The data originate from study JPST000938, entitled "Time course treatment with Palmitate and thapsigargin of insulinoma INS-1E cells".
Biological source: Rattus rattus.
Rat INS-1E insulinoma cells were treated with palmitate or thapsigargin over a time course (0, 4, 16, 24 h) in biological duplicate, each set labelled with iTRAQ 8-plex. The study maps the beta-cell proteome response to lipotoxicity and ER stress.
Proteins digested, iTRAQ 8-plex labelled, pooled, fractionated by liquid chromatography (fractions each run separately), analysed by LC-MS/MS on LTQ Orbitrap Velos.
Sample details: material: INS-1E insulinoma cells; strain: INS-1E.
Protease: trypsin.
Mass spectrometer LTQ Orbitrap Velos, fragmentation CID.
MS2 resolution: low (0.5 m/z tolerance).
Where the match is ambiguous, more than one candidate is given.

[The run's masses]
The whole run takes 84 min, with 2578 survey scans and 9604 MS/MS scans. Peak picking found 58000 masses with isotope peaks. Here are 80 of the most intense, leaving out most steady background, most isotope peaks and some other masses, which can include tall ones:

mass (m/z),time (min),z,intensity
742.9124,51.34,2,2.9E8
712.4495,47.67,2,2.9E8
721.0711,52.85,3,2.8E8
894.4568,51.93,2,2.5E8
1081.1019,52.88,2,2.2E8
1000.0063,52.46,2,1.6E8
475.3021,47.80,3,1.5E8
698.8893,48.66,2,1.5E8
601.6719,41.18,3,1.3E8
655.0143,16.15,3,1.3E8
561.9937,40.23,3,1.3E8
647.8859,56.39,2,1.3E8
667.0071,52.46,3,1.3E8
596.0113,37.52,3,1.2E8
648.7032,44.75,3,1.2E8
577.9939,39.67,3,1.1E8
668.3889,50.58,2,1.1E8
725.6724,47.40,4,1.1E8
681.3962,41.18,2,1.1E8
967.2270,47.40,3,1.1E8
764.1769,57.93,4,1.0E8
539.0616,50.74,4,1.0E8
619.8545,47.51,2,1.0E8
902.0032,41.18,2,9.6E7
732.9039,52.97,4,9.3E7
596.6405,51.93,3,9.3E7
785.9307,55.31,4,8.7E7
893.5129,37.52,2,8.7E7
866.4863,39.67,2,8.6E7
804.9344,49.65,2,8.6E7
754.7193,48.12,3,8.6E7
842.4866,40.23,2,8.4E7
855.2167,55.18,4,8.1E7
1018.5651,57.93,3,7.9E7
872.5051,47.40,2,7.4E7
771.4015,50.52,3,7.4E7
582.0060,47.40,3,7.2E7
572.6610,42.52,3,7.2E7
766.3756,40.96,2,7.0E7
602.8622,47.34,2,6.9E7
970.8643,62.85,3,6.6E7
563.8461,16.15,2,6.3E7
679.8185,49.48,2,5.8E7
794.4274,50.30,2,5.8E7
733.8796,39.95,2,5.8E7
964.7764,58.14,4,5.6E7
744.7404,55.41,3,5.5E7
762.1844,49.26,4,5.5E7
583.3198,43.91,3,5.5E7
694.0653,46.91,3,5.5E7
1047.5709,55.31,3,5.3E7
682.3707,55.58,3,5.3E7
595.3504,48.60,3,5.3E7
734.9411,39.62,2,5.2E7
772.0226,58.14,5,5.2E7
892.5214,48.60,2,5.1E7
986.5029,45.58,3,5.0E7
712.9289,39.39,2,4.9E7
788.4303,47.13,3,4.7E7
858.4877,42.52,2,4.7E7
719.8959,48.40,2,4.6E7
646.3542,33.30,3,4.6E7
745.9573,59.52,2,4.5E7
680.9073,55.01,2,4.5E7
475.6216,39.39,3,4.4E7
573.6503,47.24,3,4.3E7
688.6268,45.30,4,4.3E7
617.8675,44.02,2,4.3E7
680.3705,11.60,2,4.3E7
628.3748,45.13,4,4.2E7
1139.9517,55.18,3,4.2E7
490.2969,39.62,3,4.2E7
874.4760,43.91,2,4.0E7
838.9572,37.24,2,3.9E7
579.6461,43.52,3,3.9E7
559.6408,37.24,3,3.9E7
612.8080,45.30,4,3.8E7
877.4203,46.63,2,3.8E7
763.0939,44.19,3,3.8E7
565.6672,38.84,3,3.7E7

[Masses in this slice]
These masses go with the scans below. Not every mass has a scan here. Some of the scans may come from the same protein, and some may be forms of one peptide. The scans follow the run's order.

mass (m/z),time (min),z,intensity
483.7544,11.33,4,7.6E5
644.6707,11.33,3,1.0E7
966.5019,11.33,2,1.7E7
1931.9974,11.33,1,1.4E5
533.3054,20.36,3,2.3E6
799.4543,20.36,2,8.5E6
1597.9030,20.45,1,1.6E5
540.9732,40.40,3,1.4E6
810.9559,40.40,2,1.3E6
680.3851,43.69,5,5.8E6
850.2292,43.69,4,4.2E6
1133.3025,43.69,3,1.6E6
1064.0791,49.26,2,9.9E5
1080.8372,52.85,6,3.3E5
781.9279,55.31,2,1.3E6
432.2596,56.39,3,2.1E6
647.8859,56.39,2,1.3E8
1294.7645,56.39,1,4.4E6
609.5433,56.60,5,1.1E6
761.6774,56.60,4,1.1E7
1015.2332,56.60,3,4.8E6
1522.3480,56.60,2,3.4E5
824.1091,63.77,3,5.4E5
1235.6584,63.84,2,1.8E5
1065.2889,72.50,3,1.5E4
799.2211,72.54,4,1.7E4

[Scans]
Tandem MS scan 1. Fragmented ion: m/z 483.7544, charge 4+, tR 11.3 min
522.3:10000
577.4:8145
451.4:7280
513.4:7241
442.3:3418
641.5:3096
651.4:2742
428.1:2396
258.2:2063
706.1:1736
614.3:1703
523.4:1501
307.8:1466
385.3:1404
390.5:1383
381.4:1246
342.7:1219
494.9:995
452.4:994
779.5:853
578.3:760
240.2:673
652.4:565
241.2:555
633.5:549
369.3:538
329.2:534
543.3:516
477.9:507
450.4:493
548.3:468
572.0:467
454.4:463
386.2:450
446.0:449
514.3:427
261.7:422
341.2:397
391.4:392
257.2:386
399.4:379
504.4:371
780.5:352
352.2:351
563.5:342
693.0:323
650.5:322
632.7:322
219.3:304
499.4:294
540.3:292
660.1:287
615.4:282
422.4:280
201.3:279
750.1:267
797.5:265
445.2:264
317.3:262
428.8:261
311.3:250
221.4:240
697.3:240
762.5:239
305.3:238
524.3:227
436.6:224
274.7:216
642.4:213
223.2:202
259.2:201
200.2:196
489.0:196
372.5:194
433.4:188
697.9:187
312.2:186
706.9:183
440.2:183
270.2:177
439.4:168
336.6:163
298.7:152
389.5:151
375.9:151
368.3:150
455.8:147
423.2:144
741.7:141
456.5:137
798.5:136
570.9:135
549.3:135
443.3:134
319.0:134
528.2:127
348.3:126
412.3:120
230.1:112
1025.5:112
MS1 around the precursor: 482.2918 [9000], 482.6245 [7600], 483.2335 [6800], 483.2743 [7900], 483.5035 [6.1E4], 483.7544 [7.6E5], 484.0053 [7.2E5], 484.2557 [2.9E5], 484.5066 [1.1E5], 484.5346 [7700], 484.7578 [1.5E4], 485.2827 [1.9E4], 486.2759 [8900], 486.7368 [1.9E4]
Labelled peaks: 307.8 is b3++ | 390.5 is y4++ | 442.3 is b1 or b6++ | 451.4 is y1 | 452.4 is y1 isotope | 477.9 is b7++ | 499.4 is b2 | 513.4 is b8++ | 522.3 is y2 | 523.4 is y2 isotope | 577.4 is b9++ | 614.3 is b3 | 615.4 is b3 isotope | 633.5 is y3-H2O | 641.5 is b10++ | 651.4 is y3 | 652.4 is y3 isotope | 660.1 is y10++ | 706.1 is b11++ | 762.5 is y4-NH3 | 779.5 is y4 | 780.5 is y4 isotope
Top candidate: (+304.21)-HGDPGDAAQQEAK(+304.21)
Confidence: 99%
Other possibilities: none in contention

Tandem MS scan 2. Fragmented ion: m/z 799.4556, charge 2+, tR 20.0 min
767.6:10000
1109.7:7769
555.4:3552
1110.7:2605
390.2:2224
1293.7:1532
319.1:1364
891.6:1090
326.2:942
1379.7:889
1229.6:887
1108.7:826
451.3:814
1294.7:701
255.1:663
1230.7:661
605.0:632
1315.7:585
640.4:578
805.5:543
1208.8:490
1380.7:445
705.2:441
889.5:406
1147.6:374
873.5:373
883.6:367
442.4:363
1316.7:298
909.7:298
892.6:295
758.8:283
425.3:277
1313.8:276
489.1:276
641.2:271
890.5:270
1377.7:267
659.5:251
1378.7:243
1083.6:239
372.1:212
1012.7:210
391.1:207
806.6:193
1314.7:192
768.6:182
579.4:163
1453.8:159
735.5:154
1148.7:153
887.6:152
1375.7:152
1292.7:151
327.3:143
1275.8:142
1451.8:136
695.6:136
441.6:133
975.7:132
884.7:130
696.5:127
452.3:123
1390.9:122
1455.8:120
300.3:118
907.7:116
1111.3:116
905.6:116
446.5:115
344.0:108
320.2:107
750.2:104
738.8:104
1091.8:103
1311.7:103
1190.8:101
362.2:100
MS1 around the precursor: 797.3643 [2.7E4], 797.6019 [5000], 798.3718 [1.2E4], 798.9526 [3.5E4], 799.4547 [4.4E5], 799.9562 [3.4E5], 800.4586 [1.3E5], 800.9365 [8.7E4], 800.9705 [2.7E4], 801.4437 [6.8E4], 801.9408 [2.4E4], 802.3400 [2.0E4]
Labelled peaks: 319.1 is b2 | 372.1 is b3-H2O | 390.2 is b3 | 391.1 is b3 isotope | 451.3 is y1 | 452.3 is y1 isotope | 489.1 is b4 | 555.4 is y4++ | 605.0 is y5++ | 640.4 is y6++ | 705.2 is y7++ | 883.6 is y2 | 884.7 is y2 isotope | 1012.7 is y3 | 1109.7 is y4 | 1110.7 is y4 isotope | 1147.6 is b7 | 1148.7 is b7 isotope | 1208.8 is y5
Top candidate: (+42.01)-M(+15.99)EAVPEK(+304.21)K(+304.21)
Confidence: 99%
Other possibilities: none in contention

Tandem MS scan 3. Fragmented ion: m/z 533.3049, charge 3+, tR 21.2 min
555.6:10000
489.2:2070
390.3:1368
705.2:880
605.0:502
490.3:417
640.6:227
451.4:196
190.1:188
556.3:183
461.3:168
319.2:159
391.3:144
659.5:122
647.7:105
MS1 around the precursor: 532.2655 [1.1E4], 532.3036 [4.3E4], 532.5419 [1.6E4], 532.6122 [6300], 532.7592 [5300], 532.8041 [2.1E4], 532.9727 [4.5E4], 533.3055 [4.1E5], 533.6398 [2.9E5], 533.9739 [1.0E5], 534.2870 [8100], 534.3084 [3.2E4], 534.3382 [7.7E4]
The same neutral mass as scan 2, at another charge. Recurring here: scan 2's b2, b3, b4, y1, y4++, y5++, y6++ and y7++.
Labelled peaks: 319.2 is b2 | 390.3 is b3 | 391.3 is b3 isotope | 451.4 is y1 | 489.2 is b4 | 490.3 is b4 isotope | 555.6 is y4++ | 605.0 is y5++ | 640.6 is y6++ | 705.2 is y7++
Top candidate: (+42.01)-M(+15.99)EAVPEK(+304.21)K(+304.21)
Confidence: 99%
Other possibilities: none in contention

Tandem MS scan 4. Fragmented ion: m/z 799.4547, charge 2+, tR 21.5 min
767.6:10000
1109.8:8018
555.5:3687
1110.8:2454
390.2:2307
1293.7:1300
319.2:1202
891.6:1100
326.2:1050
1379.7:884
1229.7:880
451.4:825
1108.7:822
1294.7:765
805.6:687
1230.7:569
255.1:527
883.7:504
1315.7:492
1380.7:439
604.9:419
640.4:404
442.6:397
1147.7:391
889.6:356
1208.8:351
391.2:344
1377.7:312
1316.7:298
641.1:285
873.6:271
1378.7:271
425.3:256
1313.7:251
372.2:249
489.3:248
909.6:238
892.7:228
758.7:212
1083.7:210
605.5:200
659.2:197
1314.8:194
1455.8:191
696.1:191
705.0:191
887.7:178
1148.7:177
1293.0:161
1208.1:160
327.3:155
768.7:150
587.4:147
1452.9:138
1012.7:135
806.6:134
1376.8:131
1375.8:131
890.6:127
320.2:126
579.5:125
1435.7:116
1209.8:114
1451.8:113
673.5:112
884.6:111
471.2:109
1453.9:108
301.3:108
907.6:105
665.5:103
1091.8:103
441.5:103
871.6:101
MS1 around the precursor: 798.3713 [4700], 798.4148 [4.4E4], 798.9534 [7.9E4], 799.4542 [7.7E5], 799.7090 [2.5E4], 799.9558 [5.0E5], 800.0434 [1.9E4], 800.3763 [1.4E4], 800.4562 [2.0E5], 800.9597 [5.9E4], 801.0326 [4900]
Same precursor as scan 2, but 2 min later. Shared peaks include scan 2's b7, y1, y2, y3, y4, y4++, y5 and y5++.
Labelled peaks: 319.2 is b2 | 372.2 is b3-H2O | 390.2 is b3 | 391.2 is b3 isotope | 451.4 is y1 | 489.3 is b4 | 555.5 is y4++ | 604.9 is y5++ | 883.7 is y2 | 884.6 is y2 isotope | 1012.7 is y3 | 1109.8 is y4 | 1110.8 is y4 isotope | 1147.7 is b7 | 1148.7 is b7 isotope | 1208.8 is y5 | 1209.8 is y5 isotope
Top candidate: (+42.01)-M(+15.99)EAVPEK(+304.21)K(+304.21)
Confidence: 99%
Other possibilities: none in contention

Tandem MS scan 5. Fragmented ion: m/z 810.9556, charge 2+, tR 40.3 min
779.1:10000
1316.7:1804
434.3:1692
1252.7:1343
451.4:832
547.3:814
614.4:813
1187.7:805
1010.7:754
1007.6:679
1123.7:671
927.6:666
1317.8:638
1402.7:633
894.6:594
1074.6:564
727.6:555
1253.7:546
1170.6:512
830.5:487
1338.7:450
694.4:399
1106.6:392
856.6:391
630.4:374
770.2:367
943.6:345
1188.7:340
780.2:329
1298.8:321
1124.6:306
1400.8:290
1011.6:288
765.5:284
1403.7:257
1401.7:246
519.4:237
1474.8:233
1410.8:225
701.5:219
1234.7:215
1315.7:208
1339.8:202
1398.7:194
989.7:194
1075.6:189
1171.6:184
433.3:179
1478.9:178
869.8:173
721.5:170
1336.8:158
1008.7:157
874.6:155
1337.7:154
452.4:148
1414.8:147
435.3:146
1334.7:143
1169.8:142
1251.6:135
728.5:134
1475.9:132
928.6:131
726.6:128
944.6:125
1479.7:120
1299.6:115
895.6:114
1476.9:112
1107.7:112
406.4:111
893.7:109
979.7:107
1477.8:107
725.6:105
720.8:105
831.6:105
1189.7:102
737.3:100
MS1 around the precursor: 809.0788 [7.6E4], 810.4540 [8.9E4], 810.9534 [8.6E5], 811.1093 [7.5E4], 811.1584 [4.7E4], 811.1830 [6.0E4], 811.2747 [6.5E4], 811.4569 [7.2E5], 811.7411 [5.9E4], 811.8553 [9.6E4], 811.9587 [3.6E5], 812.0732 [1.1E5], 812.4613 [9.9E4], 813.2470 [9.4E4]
Labelled peaks: 434.3 is b1 | 435.3 is b1 isotope | 451.4 is y1 | 452.4 is y1 isotope | 519.4 is a2 | 547.3 is b2 | 614.4 is y2 | 694.4 is b3 | 727.6 is y3 | 728.5 is y3 isotope | 765.5 is b4 | 856.6 is y4 | 894.6 is b5 | 895.6 is b5 isotope | 927.6 is y5 | 928.6 is y5 isotope | 1007.6 is b6 | 1008.7 is b6 isotope | 1074.6 is y6 | 1075.6 is y6 isotope | 1170.6 is b7 | 1171.6 is b7 isotope | 1187.7 is y7 | 1188.7 is y7 isotope
Top candidate: (+304.21)-EIM(+15.99)AEIYK(+304.21)
Confidence: 99%
Other possibilities: none in contention

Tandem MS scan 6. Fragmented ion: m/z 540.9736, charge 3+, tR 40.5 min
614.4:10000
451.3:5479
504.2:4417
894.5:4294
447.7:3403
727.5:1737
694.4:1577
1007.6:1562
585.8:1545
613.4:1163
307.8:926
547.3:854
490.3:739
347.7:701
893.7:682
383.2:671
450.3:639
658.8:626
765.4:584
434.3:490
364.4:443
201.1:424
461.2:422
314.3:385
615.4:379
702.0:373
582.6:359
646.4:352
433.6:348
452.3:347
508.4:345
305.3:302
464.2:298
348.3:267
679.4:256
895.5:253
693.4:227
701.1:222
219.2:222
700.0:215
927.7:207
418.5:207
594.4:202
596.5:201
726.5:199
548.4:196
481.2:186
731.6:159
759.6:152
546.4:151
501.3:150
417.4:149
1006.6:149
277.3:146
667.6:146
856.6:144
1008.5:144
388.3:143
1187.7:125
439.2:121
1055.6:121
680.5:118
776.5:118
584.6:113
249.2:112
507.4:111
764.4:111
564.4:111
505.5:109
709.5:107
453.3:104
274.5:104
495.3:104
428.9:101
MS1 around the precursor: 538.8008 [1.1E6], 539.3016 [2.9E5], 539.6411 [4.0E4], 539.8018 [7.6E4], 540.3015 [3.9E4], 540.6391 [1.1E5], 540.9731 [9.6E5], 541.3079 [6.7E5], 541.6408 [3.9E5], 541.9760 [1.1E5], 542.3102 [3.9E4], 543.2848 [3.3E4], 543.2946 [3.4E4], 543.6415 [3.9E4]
The same neutral mass as scan 5, in a different charge state and at about the same time. Shared peaks include that scan's b3, b4, b5, b6, y1, y2, y3 and y7.
Labelled peaks: 307.8 is y2++ | 364.4 is y3++ | 383.2 is b4++ | 447.7 is b5++ | 451.3 is y1 | 452.3 is y1 isotope | 464.2 is y5++ | 504.2 is b6++ | 547.3 is b2 | 548.4 is b2 isotope | 594.4 is y7++ | 614.4 is y2 | 615.4 is y2 isotope | 694.4 is b3 | 727.5 is y3 | 765.4 is b4 | 894.5 is b5 | 895.5 is b5 isotope | 1007.6 is b6 | 1008.5 is b6 isotope | 1187.7 is y7
Top candidate: (+304.21)-EIM(+15.99)AEIYK(+304.21)
Confidence: 99%
Other possibilities: none in contention

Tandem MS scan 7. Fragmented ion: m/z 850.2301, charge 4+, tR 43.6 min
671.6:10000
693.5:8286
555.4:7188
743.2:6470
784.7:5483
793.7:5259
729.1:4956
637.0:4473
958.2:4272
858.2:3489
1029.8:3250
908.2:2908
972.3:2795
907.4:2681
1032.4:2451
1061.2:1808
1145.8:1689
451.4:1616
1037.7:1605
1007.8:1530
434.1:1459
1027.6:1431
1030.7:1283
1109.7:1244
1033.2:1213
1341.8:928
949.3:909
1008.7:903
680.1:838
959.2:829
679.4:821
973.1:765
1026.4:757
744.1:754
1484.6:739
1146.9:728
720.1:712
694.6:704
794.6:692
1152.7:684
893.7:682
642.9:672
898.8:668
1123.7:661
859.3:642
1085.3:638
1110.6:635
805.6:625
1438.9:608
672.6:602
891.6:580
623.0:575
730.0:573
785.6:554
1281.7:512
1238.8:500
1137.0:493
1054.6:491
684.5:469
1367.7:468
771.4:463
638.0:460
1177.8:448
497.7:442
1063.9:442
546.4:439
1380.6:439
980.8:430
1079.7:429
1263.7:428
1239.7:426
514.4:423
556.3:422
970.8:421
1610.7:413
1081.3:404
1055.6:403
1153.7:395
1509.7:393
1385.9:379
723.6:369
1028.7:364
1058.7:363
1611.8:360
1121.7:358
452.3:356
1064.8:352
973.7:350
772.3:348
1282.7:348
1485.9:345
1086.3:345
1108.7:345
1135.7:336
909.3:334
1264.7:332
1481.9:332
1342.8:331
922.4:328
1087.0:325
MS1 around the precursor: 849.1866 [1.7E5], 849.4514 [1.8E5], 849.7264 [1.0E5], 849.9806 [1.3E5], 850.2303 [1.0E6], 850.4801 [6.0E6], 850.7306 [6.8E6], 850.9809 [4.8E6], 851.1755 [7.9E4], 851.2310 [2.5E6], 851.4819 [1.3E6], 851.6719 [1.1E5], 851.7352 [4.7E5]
Labelled peaks: 434.1 is b1 or b2++ | 451.4 is y1 | 452.3 is y1 isotope | 555.4 is b5++ | 637.0 is b6++ | 671.6 is y8++ or y14+++ | 693.5 is b7++ | 743.2 is b8++ | 858.2 is b10++ | 907.4 is b11++ or y12++ | 970.8 is y3 | 972.3 is b12++ | 1027.6 is y4 | 1028.7 is y4 isotope | 1109.7 is b5 | 1110.6 is b5 isotope | 1341.8 is y8 | 1342.8 is y8 isotope | 1385.9 is b7
Top candidate: (+304.21)-EK(+304.21)GADYLVTEVENGGSLGSK(+304.21)K(+304.21)
Confidence: 99%
Other possibilities: none in contention

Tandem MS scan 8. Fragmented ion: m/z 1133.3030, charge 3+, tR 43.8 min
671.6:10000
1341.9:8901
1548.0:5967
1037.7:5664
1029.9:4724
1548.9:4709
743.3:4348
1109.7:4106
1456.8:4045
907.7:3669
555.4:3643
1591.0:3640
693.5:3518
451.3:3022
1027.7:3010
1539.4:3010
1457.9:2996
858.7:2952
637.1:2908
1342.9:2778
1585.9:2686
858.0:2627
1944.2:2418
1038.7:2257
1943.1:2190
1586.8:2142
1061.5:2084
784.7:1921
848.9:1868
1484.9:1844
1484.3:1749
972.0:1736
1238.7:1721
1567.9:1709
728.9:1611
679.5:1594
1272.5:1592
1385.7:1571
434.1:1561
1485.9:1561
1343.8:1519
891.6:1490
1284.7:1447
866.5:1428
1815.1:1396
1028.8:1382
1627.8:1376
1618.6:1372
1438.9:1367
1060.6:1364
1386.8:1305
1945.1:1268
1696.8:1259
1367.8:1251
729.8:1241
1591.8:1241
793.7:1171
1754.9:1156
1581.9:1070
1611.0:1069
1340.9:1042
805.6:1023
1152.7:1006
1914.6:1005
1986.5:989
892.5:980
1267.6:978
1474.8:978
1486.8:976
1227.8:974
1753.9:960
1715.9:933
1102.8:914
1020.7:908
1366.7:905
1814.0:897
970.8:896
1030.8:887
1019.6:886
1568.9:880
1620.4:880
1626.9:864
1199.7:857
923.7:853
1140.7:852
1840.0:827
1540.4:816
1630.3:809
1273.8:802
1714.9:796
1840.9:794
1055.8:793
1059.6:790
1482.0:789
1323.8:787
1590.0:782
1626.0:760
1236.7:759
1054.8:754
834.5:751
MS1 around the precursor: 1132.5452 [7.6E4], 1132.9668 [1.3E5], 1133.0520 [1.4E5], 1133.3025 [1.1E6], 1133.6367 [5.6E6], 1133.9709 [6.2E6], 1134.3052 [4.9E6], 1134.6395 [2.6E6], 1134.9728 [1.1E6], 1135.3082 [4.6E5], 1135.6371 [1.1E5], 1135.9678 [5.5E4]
Same neutral mass as scan 7, in a different charge state and at about the same time. Recurring here: that scan's b7++, b8++, b10++, b12++, y1, y3, y4 and y8.
Labelled peaks: 451.3 is y1 | 555.4 is b5++ | 637.1 is b6++ | 671.6 is y8++ | 693.5 is b7++ | 743.3 is b8++ | 858.0 is b10++ | 866.5 is b2 | 907.7 is b11++ | 923.7 is b3 | 970.8 is y3 | 972.0 is b12++ | 1027.7 is y4 | 1028.8 is y4 isotope | 1054.8 is y15-H2O++ | 1109.7 is b5 | 1140.7 is y5 | 1227.8 is y6 | 1238.7 is y18++ | 1284.7 is y7 | 1323.8 is y8-H2O | 1341.9 is y8 | 1342.9 is y8 isotope | 1367.8 is b7-H2O | 1385.7 is b7 | 1386.8 is b7 isotope | 1484.9 is b8 | 1485.9 is b8 isotope | 1567.9 is b9-H2O or y10-NH3 | 1585.9 is b9 | 1586.8 is b9 isotope | 1714.9 is b10 | 1715.9 is b10 isotope | 1814.0 is b11 | 1943.1 is b12 | 1944.2 is b12 isotope
Top candidate: (+304.21)-EK(+304.21)GADYLVTEVENGGSLGSK(+304.21)K(+304.21)
Confidence: 90%
Other possibilities: none in contention

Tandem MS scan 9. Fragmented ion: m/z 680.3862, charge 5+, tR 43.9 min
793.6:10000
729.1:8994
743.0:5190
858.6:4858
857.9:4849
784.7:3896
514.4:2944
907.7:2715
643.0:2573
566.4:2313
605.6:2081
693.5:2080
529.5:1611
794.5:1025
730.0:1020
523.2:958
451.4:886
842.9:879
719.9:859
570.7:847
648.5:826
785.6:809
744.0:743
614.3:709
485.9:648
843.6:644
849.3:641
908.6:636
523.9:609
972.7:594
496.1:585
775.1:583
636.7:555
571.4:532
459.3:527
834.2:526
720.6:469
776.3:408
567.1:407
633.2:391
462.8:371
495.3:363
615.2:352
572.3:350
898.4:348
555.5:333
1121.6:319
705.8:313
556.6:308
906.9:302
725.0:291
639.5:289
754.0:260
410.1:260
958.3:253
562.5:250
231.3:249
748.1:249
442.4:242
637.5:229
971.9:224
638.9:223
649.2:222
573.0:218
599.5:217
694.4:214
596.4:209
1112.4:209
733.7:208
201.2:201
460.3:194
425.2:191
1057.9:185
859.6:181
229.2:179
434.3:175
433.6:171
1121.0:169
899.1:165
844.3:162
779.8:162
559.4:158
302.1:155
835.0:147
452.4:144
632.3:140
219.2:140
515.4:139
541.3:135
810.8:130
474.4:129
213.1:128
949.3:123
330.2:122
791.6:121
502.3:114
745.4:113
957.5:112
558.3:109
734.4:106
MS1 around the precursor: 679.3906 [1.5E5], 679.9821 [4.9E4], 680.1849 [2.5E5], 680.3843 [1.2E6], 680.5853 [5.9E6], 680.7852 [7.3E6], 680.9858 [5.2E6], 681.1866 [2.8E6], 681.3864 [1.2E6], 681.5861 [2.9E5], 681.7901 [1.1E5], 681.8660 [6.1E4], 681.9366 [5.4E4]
Same neutral mass as scan 7, in a different charge state and at about the same time. Shared peaks include that scan's b7++, b8++, b10++ and y1.
Labelled peaks: 451.4 is y1 | 452.4 is y1 isotope | 514.4 is y4++ | 643.0 is y7++ | 693.5 is b7++ | 743.0 is b8++ | 842.9 is y11++ | 857.9 is b10++ | 907.7 is b11++
Top candidate: (+304.21)-EK(+304.21)GADYLVTEVENGGSLGSK(+304.21)K(+304.21)
Confidence: 99%
Other possibilities: none in contention

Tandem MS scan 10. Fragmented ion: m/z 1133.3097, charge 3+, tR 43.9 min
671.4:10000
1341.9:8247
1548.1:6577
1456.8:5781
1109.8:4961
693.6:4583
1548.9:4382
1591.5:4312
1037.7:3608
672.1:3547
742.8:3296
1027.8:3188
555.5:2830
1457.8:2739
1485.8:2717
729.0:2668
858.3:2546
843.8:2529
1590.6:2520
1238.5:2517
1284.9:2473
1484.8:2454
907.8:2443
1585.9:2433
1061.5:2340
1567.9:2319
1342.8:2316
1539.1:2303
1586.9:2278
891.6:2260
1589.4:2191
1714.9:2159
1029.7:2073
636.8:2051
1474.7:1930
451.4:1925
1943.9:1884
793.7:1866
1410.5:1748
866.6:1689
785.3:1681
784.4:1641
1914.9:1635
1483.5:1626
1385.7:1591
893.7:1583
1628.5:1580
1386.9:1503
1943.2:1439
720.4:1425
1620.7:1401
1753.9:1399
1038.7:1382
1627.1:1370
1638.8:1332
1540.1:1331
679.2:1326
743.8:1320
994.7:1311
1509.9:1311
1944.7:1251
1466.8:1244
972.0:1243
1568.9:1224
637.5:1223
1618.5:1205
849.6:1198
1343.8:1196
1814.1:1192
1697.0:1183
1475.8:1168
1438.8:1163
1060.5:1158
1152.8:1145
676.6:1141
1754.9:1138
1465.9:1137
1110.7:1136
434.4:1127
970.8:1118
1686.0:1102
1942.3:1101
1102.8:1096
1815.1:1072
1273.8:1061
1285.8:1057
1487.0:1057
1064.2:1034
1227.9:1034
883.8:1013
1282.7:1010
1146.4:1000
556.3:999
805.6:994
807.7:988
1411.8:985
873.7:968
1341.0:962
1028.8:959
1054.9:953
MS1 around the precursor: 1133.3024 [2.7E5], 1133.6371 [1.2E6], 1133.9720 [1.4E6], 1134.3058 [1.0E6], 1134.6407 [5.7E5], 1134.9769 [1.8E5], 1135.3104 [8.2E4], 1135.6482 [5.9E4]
Same neutral mass as scan 9, in a different charge state and at about the same time. Shared peaks include that scan's b7++, b8++, b10++, b11++ and y1.
Labelled peaks: 434.4 is b1 or y1-NH3 | 451.4 is y1 | 555.5 is b5++ | 671.4 is y8++ | 672.1 is y14+++ | 693.6 is b7++ | 742.8 is b8++ | 858.3 is b10++ | 866.6 is b2 | 883.8 is y2 | 907.8 is b11++ | 970.8 is y3 | 972.0 is b12++ | 994.7 is b4 | 1027.8 is y4 | 1028.8 is y4 isotope | 1109.8 is b5 | 1110.7 is b5 isotope | 1227.9 is y6 | 1238.5 is y18++ | 1284.9 is y7 | 1285.8 is y7 isotope | 1341.9 is y8 | 1342.8 is y8 isotope | 1438.8 is y9-NH3 | 1484.8 is b8 | 1485.8 is b8 isotope | 1567.9 is b9-H2O or y10-NH3 | 1585.9 is b9 | 1586.9 is b9 isotope | 1697.0 is b10-H2O | 1814.1 is b11 | 1815.1 is b11 isotope | 1943.2 is b12
Top candidate: (+304.21)-EK(+304.21)GADYLVTEVENGGSLGSK(+304.21)K(+304.21)
Confidence: 99%
Other possibilities: none in contention

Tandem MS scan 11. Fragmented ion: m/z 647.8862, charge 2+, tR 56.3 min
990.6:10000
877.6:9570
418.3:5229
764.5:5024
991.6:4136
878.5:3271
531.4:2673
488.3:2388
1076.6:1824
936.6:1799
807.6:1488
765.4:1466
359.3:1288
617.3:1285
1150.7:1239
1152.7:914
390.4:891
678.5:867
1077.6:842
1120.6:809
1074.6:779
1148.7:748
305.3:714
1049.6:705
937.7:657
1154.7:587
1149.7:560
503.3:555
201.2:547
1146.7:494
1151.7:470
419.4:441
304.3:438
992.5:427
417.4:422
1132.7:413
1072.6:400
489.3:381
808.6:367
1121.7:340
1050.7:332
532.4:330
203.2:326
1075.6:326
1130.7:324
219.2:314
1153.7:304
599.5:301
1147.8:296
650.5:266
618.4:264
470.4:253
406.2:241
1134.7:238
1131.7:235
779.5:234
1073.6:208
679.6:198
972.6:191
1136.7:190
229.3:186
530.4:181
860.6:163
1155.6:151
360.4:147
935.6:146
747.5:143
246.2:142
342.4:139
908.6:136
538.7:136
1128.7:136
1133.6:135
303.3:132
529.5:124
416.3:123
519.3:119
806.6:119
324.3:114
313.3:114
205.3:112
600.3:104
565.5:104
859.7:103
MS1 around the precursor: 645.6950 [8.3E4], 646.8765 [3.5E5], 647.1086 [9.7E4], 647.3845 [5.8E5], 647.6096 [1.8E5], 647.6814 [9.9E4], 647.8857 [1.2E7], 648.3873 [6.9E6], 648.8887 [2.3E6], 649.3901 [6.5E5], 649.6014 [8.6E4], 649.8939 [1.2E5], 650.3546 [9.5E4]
Labelled peaks: 246.2 is y2 | 359.3 is y3 | 360.4 is y3 isotope | 390.4 is a1 | 418.3 is b1 | 419.4 is b1 isotope | 488.3 is y4 | 489.3 is y4 isotope | 503.3 is a2 | 531.4 is b2 | 532.4 is b2 isotope | 617.3 is y5 | 618.4 is y5 isotope | 650.5 is a3 | 678.5 is b3 | 679.6 is b3 isotope | 764.5 is y6 | 765.4 is y6 isotope | 779.5 is a4 | 807.6 is b4 | 808.6 is b4 isotope | 877.6 is y7 | 878.5 is y7 isotope | 936.6 is b5 | 937.7 is b5 isotope | 1049.6 is b6 | 1050.7 is b6 isotope | 1120.6 is b7 | 1121.7 is b7 isotope
Top candidate: (+304.21)-LLFEELAR
Confidence: 99%
Other possibilities: none in contention

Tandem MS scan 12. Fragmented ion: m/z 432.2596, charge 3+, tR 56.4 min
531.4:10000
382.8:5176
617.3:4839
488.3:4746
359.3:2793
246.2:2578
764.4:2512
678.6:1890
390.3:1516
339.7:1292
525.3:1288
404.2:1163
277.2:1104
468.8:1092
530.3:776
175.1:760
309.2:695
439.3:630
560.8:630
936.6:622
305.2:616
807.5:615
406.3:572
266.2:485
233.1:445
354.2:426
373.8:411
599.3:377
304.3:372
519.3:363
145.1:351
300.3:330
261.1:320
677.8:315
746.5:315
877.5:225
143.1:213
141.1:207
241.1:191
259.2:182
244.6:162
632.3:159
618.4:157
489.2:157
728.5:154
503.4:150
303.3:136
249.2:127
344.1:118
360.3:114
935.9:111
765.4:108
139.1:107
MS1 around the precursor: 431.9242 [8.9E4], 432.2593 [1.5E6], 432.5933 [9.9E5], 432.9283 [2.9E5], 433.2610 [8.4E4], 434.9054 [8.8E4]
The same neutral mass as scan 11, in a different charge state and at about the same time. Recurring here: that scan's b4, b5, y2, y3, y4, y5, y6 and y7.
Labelled peaks: 175.1 is y1 | 246.2 is y2 | 300.3 is y5-H2O++ | 309.2 is y5++ | 339.7 is b3++ | 359.3 is y3 | 360.3 is y3 isotope | 373.8 is y6-H2O++ | 382.8 is y6++ | 390.3 is a1 | 404.2 is b4++ | 439.3 is y7++ | 468.8 is b5++ | 488.3 is y4 | 489.2 is y4 isotope | 525.3 is b6++ | 531.4 is b2 | 560.8 is b7++ | 599.3 is y5-H2O | 617.3 is y5 | 618.4 is y5 isotope | 678.6 is b3 | 746.5 is y6-H2O | 764.4 is y6 | 765.4 is y6 isotope | 807.5 is b4 | 877.5 is y7 | 936.6 is b5
Top candidate: (+304.21)-LLFEELAR
Confidence: 99%
Other possibilities: none in contention

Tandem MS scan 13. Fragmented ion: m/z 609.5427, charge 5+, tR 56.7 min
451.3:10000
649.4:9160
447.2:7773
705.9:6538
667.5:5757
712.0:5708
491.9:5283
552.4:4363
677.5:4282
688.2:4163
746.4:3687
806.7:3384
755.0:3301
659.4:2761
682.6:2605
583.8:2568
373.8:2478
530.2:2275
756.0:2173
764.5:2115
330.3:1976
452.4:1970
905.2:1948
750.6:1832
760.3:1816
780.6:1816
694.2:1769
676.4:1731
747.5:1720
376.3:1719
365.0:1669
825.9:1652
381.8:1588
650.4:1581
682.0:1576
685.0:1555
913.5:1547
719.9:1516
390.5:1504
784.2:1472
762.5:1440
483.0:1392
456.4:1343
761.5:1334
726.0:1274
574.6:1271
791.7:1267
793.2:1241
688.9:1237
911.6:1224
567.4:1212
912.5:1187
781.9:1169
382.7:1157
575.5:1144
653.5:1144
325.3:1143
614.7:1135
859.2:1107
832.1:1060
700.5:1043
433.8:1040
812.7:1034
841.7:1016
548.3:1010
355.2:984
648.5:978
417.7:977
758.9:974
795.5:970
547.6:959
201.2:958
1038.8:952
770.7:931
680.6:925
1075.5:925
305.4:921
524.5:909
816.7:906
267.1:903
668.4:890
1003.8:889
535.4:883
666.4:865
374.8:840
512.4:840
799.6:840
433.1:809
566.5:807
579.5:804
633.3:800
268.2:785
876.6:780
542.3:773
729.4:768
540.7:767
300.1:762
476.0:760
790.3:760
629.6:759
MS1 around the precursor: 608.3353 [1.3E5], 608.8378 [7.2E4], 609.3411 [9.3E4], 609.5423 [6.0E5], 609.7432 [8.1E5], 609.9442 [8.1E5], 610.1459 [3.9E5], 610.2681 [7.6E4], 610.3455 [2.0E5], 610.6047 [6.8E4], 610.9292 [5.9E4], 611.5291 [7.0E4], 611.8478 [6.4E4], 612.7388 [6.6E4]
Labelled peaks: 376.3 is b1 | 447.2 is b2 | 451.3 is y1 | 452.4 is y1 isotope | 476.0 is y6++ | 491.9 is b7++ | 548.3 is b3 | 552.4 is y2 | 659.4 is b4-H2O or y15+++ | 667.5 is y3 | 668.4 is y3 isotope | 677.5 is b4 | 712.0 is y17+++ | 746.4 is b5-H2O | 747.5 is b5-H2O isotope | 764.5 is b5 | 780.6 is y4 | 825.9 is y12++ | 911.6 is b6
Top candidate: (+304.21)-AATESFASDPILYRPVAVALDTK(+304.21)
Confidence: 99%
Other possibilities: none in contention

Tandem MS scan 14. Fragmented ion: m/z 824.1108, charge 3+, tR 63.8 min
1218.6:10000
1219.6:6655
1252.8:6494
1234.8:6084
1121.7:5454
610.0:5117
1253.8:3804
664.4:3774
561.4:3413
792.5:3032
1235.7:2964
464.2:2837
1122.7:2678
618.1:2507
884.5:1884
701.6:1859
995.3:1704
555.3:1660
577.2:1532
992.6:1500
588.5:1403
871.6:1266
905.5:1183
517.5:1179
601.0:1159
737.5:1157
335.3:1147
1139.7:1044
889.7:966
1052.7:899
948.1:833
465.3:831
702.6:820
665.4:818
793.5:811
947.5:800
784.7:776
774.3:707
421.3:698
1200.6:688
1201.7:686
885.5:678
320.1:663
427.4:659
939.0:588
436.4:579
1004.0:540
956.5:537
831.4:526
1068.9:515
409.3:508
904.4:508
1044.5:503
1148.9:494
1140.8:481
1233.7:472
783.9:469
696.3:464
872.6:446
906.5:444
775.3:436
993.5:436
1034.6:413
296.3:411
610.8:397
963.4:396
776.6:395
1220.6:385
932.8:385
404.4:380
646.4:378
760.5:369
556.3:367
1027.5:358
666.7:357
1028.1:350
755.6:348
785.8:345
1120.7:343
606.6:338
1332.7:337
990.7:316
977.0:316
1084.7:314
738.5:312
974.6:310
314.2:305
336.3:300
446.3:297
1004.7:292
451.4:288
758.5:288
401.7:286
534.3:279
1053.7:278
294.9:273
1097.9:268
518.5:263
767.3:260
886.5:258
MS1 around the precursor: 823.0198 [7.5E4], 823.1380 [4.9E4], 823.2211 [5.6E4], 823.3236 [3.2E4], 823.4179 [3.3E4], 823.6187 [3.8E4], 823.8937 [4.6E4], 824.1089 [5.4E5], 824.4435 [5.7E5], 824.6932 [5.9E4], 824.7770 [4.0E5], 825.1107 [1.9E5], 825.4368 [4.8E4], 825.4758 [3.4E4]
Labelled peaks: 335.3 is y2 | 404.4 is b1 | 446.3 is y3-H2O | 464.2 is y3 | 465.3 is y3 isotope | 517.5 is b2 | 518.5 is b2 isotope | 561.4 is y9++ | 577.2 is y4 | 588.5 is b3 | 601.0 is y10-H2O++ | 610.0 is y10++ | 618.1 is b9-H2O++ | 664.4 is y5 | 665.4 is y5 isotope | 701.6 is b4 | 702.6 is b4 isotope | 792.5 is y6 | 793.5 is y6 isotope | 871.6 is b6-H2O | 872.6 is b6-H2O isotope | 889.7 is b6 | 905.5 is y7 | 906.5 is y7 isotope | 947.5 is b15++ | 974.6 is y8-H2O | 992.6 is y8 | 993.5 is y8 isotope | 995.3 is b16-H2O++ | 1052.7 is b7 | 1053.7 is b7 isotope | 1121.7 is y9 | 1122.7 is y9 isotope | 1139.7 is b8 | 1140.8 is b8 isotope | 1218.6 is y10 | 1219.6 is y10 isotope | 1252.8 is b9 | 1253.8 is b9 isotope
Top candidate: (+304.21)-VLAITSYSIPESIQSLEC(+57.02)R
Confidence: 99%
Other possibilities: none in contention

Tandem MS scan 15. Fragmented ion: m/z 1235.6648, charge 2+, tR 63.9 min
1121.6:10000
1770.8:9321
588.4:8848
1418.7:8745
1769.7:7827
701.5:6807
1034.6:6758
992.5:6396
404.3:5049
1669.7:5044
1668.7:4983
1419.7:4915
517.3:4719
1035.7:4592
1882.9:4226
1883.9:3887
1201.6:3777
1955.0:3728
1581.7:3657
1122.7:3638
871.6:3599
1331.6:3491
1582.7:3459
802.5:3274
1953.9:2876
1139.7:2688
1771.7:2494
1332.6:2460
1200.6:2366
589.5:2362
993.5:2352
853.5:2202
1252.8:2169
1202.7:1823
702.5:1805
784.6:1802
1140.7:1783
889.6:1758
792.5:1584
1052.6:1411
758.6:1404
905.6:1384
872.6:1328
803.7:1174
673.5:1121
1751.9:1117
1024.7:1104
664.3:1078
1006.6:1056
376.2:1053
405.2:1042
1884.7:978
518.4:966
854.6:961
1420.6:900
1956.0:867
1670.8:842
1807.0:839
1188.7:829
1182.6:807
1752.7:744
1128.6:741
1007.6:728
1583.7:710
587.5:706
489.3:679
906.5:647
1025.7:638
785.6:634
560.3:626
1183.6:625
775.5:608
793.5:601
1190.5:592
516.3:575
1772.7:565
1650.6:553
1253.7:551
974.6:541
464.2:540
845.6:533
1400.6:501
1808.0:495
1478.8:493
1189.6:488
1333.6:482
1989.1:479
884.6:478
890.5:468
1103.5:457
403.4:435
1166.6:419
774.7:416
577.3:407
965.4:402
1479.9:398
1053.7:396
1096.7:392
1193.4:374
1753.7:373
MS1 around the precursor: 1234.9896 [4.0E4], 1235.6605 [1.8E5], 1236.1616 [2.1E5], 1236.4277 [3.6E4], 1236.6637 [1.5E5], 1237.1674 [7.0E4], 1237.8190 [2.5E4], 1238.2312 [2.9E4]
The same neutral mass as scan 14, at another charge and at about the same time. The peaks in common include scan 14's b9, y3, y4, y5, y6, y7, y8 and y9.
Labelled peaks: 376.2 is a1 | 404.3 is b1 | 405.2 is b1 isotope | 464.2 is y3 | 489.3 is a2 | 517.3 is b2 | 518.4 is b2 isotope | 577.3 is y4 | 588.4 is b3 | 589.5 is b3 isotope | 664.3 is y5 | 673.5 is a4 | 701.5 is b4 | 702.5 is b4 isotope | 774.7 is a5 | 784.6 is b5-H2O | 785.6 is b5-H2O isotope | 792.5 is y6 | 793.5 is y6 isotope | 802.5 is b5 | 803.7 is b5 isotope | 889.6 is b6 | 890.5 is b6 isotope | 905.6 is y7 | 906.5 is y7 isotope | 974.6 is y8-H2O | 992.5 is y8 | 993.5 is y8 isotope | 1024.7 is a7 | 1034.6 is b7-H2O | 1035.7 is b7-H2O isotope | 1052.6 is b7 | 1053.7 is b7 isotope | 1103.5 is y9-H2O | 1121.6 is y9 | 1122.7 is y9 isotope | 1139.7 is b8 | 1140.7 is b8 isotope | 1200.6 is y10-H2O | 1252.8 is b9 | 1253.7 is b9 isotope | 1331.6 is y11 | 1332.6 is y11 isotope | 1400.6 is y12-H2O | 1418.7 is y12 | 1419.7 is y12 isotope | 1478.8 is b11 | 1479.9 is b11 isotope | 1581.7 is y13 | 1582.7 is y13 isotope | 1668.7 is y14 | 1669.7 is y14 isotope | 1751.9 is y15-H2O | 1769.7 is y15 | 1770.8 is y15 isotope | 1807.0 is b14 | 1808.0 is b14 isotope | 1882.9 is y16 | 1883.9 is y16 isotope | 1953.9 is y17 | 1955.0 is y17 isotope | 1989.1 is b16-H2O
Top candidate: (+304.21)-VLAITSYSIPESIQSLEC(+57.02)R
Confidence: 99%
Other possibilities: none in contention

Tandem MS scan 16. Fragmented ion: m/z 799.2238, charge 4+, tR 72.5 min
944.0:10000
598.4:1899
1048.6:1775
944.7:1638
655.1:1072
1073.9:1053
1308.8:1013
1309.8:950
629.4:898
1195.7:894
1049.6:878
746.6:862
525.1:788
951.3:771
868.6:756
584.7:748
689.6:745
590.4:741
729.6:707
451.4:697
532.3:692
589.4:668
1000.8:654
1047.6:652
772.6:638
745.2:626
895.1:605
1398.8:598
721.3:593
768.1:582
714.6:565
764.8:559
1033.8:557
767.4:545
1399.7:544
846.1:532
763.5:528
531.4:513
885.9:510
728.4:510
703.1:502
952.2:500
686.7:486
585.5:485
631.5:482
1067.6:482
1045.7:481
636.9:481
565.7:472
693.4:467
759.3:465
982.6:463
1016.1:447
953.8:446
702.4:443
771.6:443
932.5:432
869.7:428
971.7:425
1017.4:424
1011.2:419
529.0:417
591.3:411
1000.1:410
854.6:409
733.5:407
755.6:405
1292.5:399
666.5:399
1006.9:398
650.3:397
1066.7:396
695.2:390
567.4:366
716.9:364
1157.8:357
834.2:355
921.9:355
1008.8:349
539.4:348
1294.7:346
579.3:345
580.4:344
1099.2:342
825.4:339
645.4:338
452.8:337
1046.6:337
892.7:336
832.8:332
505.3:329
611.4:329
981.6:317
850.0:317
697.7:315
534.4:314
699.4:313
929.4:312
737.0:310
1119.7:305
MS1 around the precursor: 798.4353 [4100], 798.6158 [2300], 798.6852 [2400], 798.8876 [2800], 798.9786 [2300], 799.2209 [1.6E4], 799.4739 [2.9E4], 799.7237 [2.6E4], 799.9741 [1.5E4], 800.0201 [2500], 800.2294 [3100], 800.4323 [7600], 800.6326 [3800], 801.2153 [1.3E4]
Labelled peaks: 451.4 is y1 | 505.3 is b2 | 598.4 is b8++ | 629.4 is y14+++ | 655.1 is b9++ | 746.6 is y10++ | 772.6 is b5-H2O | 895.1 is y13++ | 944.0 is y14++ | 1048.6 is b7 | 1049.6 is b7 isotope | 1073.9 is y16++ | 1195.7 is b8 | 1308.8 is b9 | 1309.8 is b9 isotope
Top candidate: (+304.21)-AELATEEFLPVTPILEGFVILRK(+304.21)
Confidence: 90%
Other possibilities: none in contention

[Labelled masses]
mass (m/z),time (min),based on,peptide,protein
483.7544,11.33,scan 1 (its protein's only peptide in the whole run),(+304.21)-HGDPGDAAQQEAK(+304.21),Programmed cell death protein 5 (A6JAC4) (rests on one peptide)
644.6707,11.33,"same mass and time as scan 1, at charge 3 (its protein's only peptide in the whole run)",(+304.21)-HGDPGDAAQQEAK(+304.21),Programmed cell death protein 5 (A6JAC4) (rests on one peptide)
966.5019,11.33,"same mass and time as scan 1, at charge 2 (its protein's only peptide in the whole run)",(+304.21)-HGDPGDAAQQEAK(+304.21),Programmed cell death protein 5 (A6JAC4) (rests on one peptide)
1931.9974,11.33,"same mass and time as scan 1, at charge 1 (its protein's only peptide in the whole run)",(+304.21)-HGDPGDAAQQEAK(+304.21),Programmed cell death protein 5 (A6JAC4) (rests on one peptide)
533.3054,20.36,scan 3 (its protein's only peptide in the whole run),(+42.01)-M(+15.99)EAVPEK(+304.21)K(+304.21),Rpl7 (rests on one peptide)
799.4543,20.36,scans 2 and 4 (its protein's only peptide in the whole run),(+42.01)-M(+15.99)EAVPEK(+304.21)K(+304.21),Rpl7 (rests on one peptide)
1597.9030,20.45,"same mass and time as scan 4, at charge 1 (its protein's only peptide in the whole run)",(+42.01)-M(+15.99)EAVPEK(+304.21)K(+304.21),Rpl7 (rests on one peptide)
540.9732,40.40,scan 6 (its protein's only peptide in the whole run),(+304.21)-EIM(+15.99)AEIYK(+304.21),Ctsb (rests on one peptide)
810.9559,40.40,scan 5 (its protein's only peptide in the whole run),(+304.21)-EIM(+15.99)AEIYK(+304.21),Ctsb (rests on one peptide)
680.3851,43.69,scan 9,(+304.21)-EK(+304.21)GADYLVTEVENGGSLGSK(+304.21)K(+304.21),Pkm
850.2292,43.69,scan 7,(+304.21)-EK(+304.21)GADYLVTEVENGGSLGSK(+304.21)K(+304.21),Pkm
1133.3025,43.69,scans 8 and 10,(+304.21)-EK(+304.21)GADYLVTEVENGGSLGSK(+304.21)K(+304.21),Pkm
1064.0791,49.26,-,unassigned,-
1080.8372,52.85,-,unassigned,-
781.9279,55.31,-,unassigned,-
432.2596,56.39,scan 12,(+304.21)-LLFEELAR,Pkm
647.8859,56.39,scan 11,(+304.21)-LLFEELAR,Pkm
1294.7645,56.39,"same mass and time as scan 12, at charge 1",(+304.21)-LLFEELAR,Pkm
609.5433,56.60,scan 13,(+304.21)-AATESFASDPILYRPVAVALDTK(+304.21),Pkm
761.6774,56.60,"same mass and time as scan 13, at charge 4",(+304.21)-AATESFASDPILYRPVAVALDTK(+304.21),Pkm
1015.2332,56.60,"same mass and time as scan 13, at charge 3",(+304.21)-AATESFASDPILYRPVAVALDTK(+304.21),Pkm
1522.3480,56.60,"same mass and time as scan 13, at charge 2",(+304.21)-AATESFASDPILYRPVAVALDTK(+304.21),Pkm
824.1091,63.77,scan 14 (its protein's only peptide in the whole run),(+304.21)-VLAITSYSIPESIQSLEC(+57.02)R,St3gal4 (rests on one peptide)
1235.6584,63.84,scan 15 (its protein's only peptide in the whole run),(+304.21)-VLAITSYSIPESIQSLEC(+57.02)R,St3gal4 (rests on one peptide)
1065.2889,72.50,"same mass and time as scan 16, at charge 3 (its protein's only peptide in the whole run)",(+304.21)-AELATEEFLPVTPILEGFVILRK(+304.21),Psmd2 (rests on one peptide)
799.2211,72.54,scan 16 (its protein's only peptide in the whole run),(+304.21)-AELATEEFLPVTPILEGFVILRK(+304.21),Psmd2 (rests on one peptide)

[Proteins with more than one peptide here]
- Scans 7, 8, 9, 10, 11, 12 and 13: 3 peptides of Pyruvate kinase PKM (Pkm, P11980, Rattus norvegicus). These scans cover residues 93-115, 187-207 and 393-400 of its 531 residues.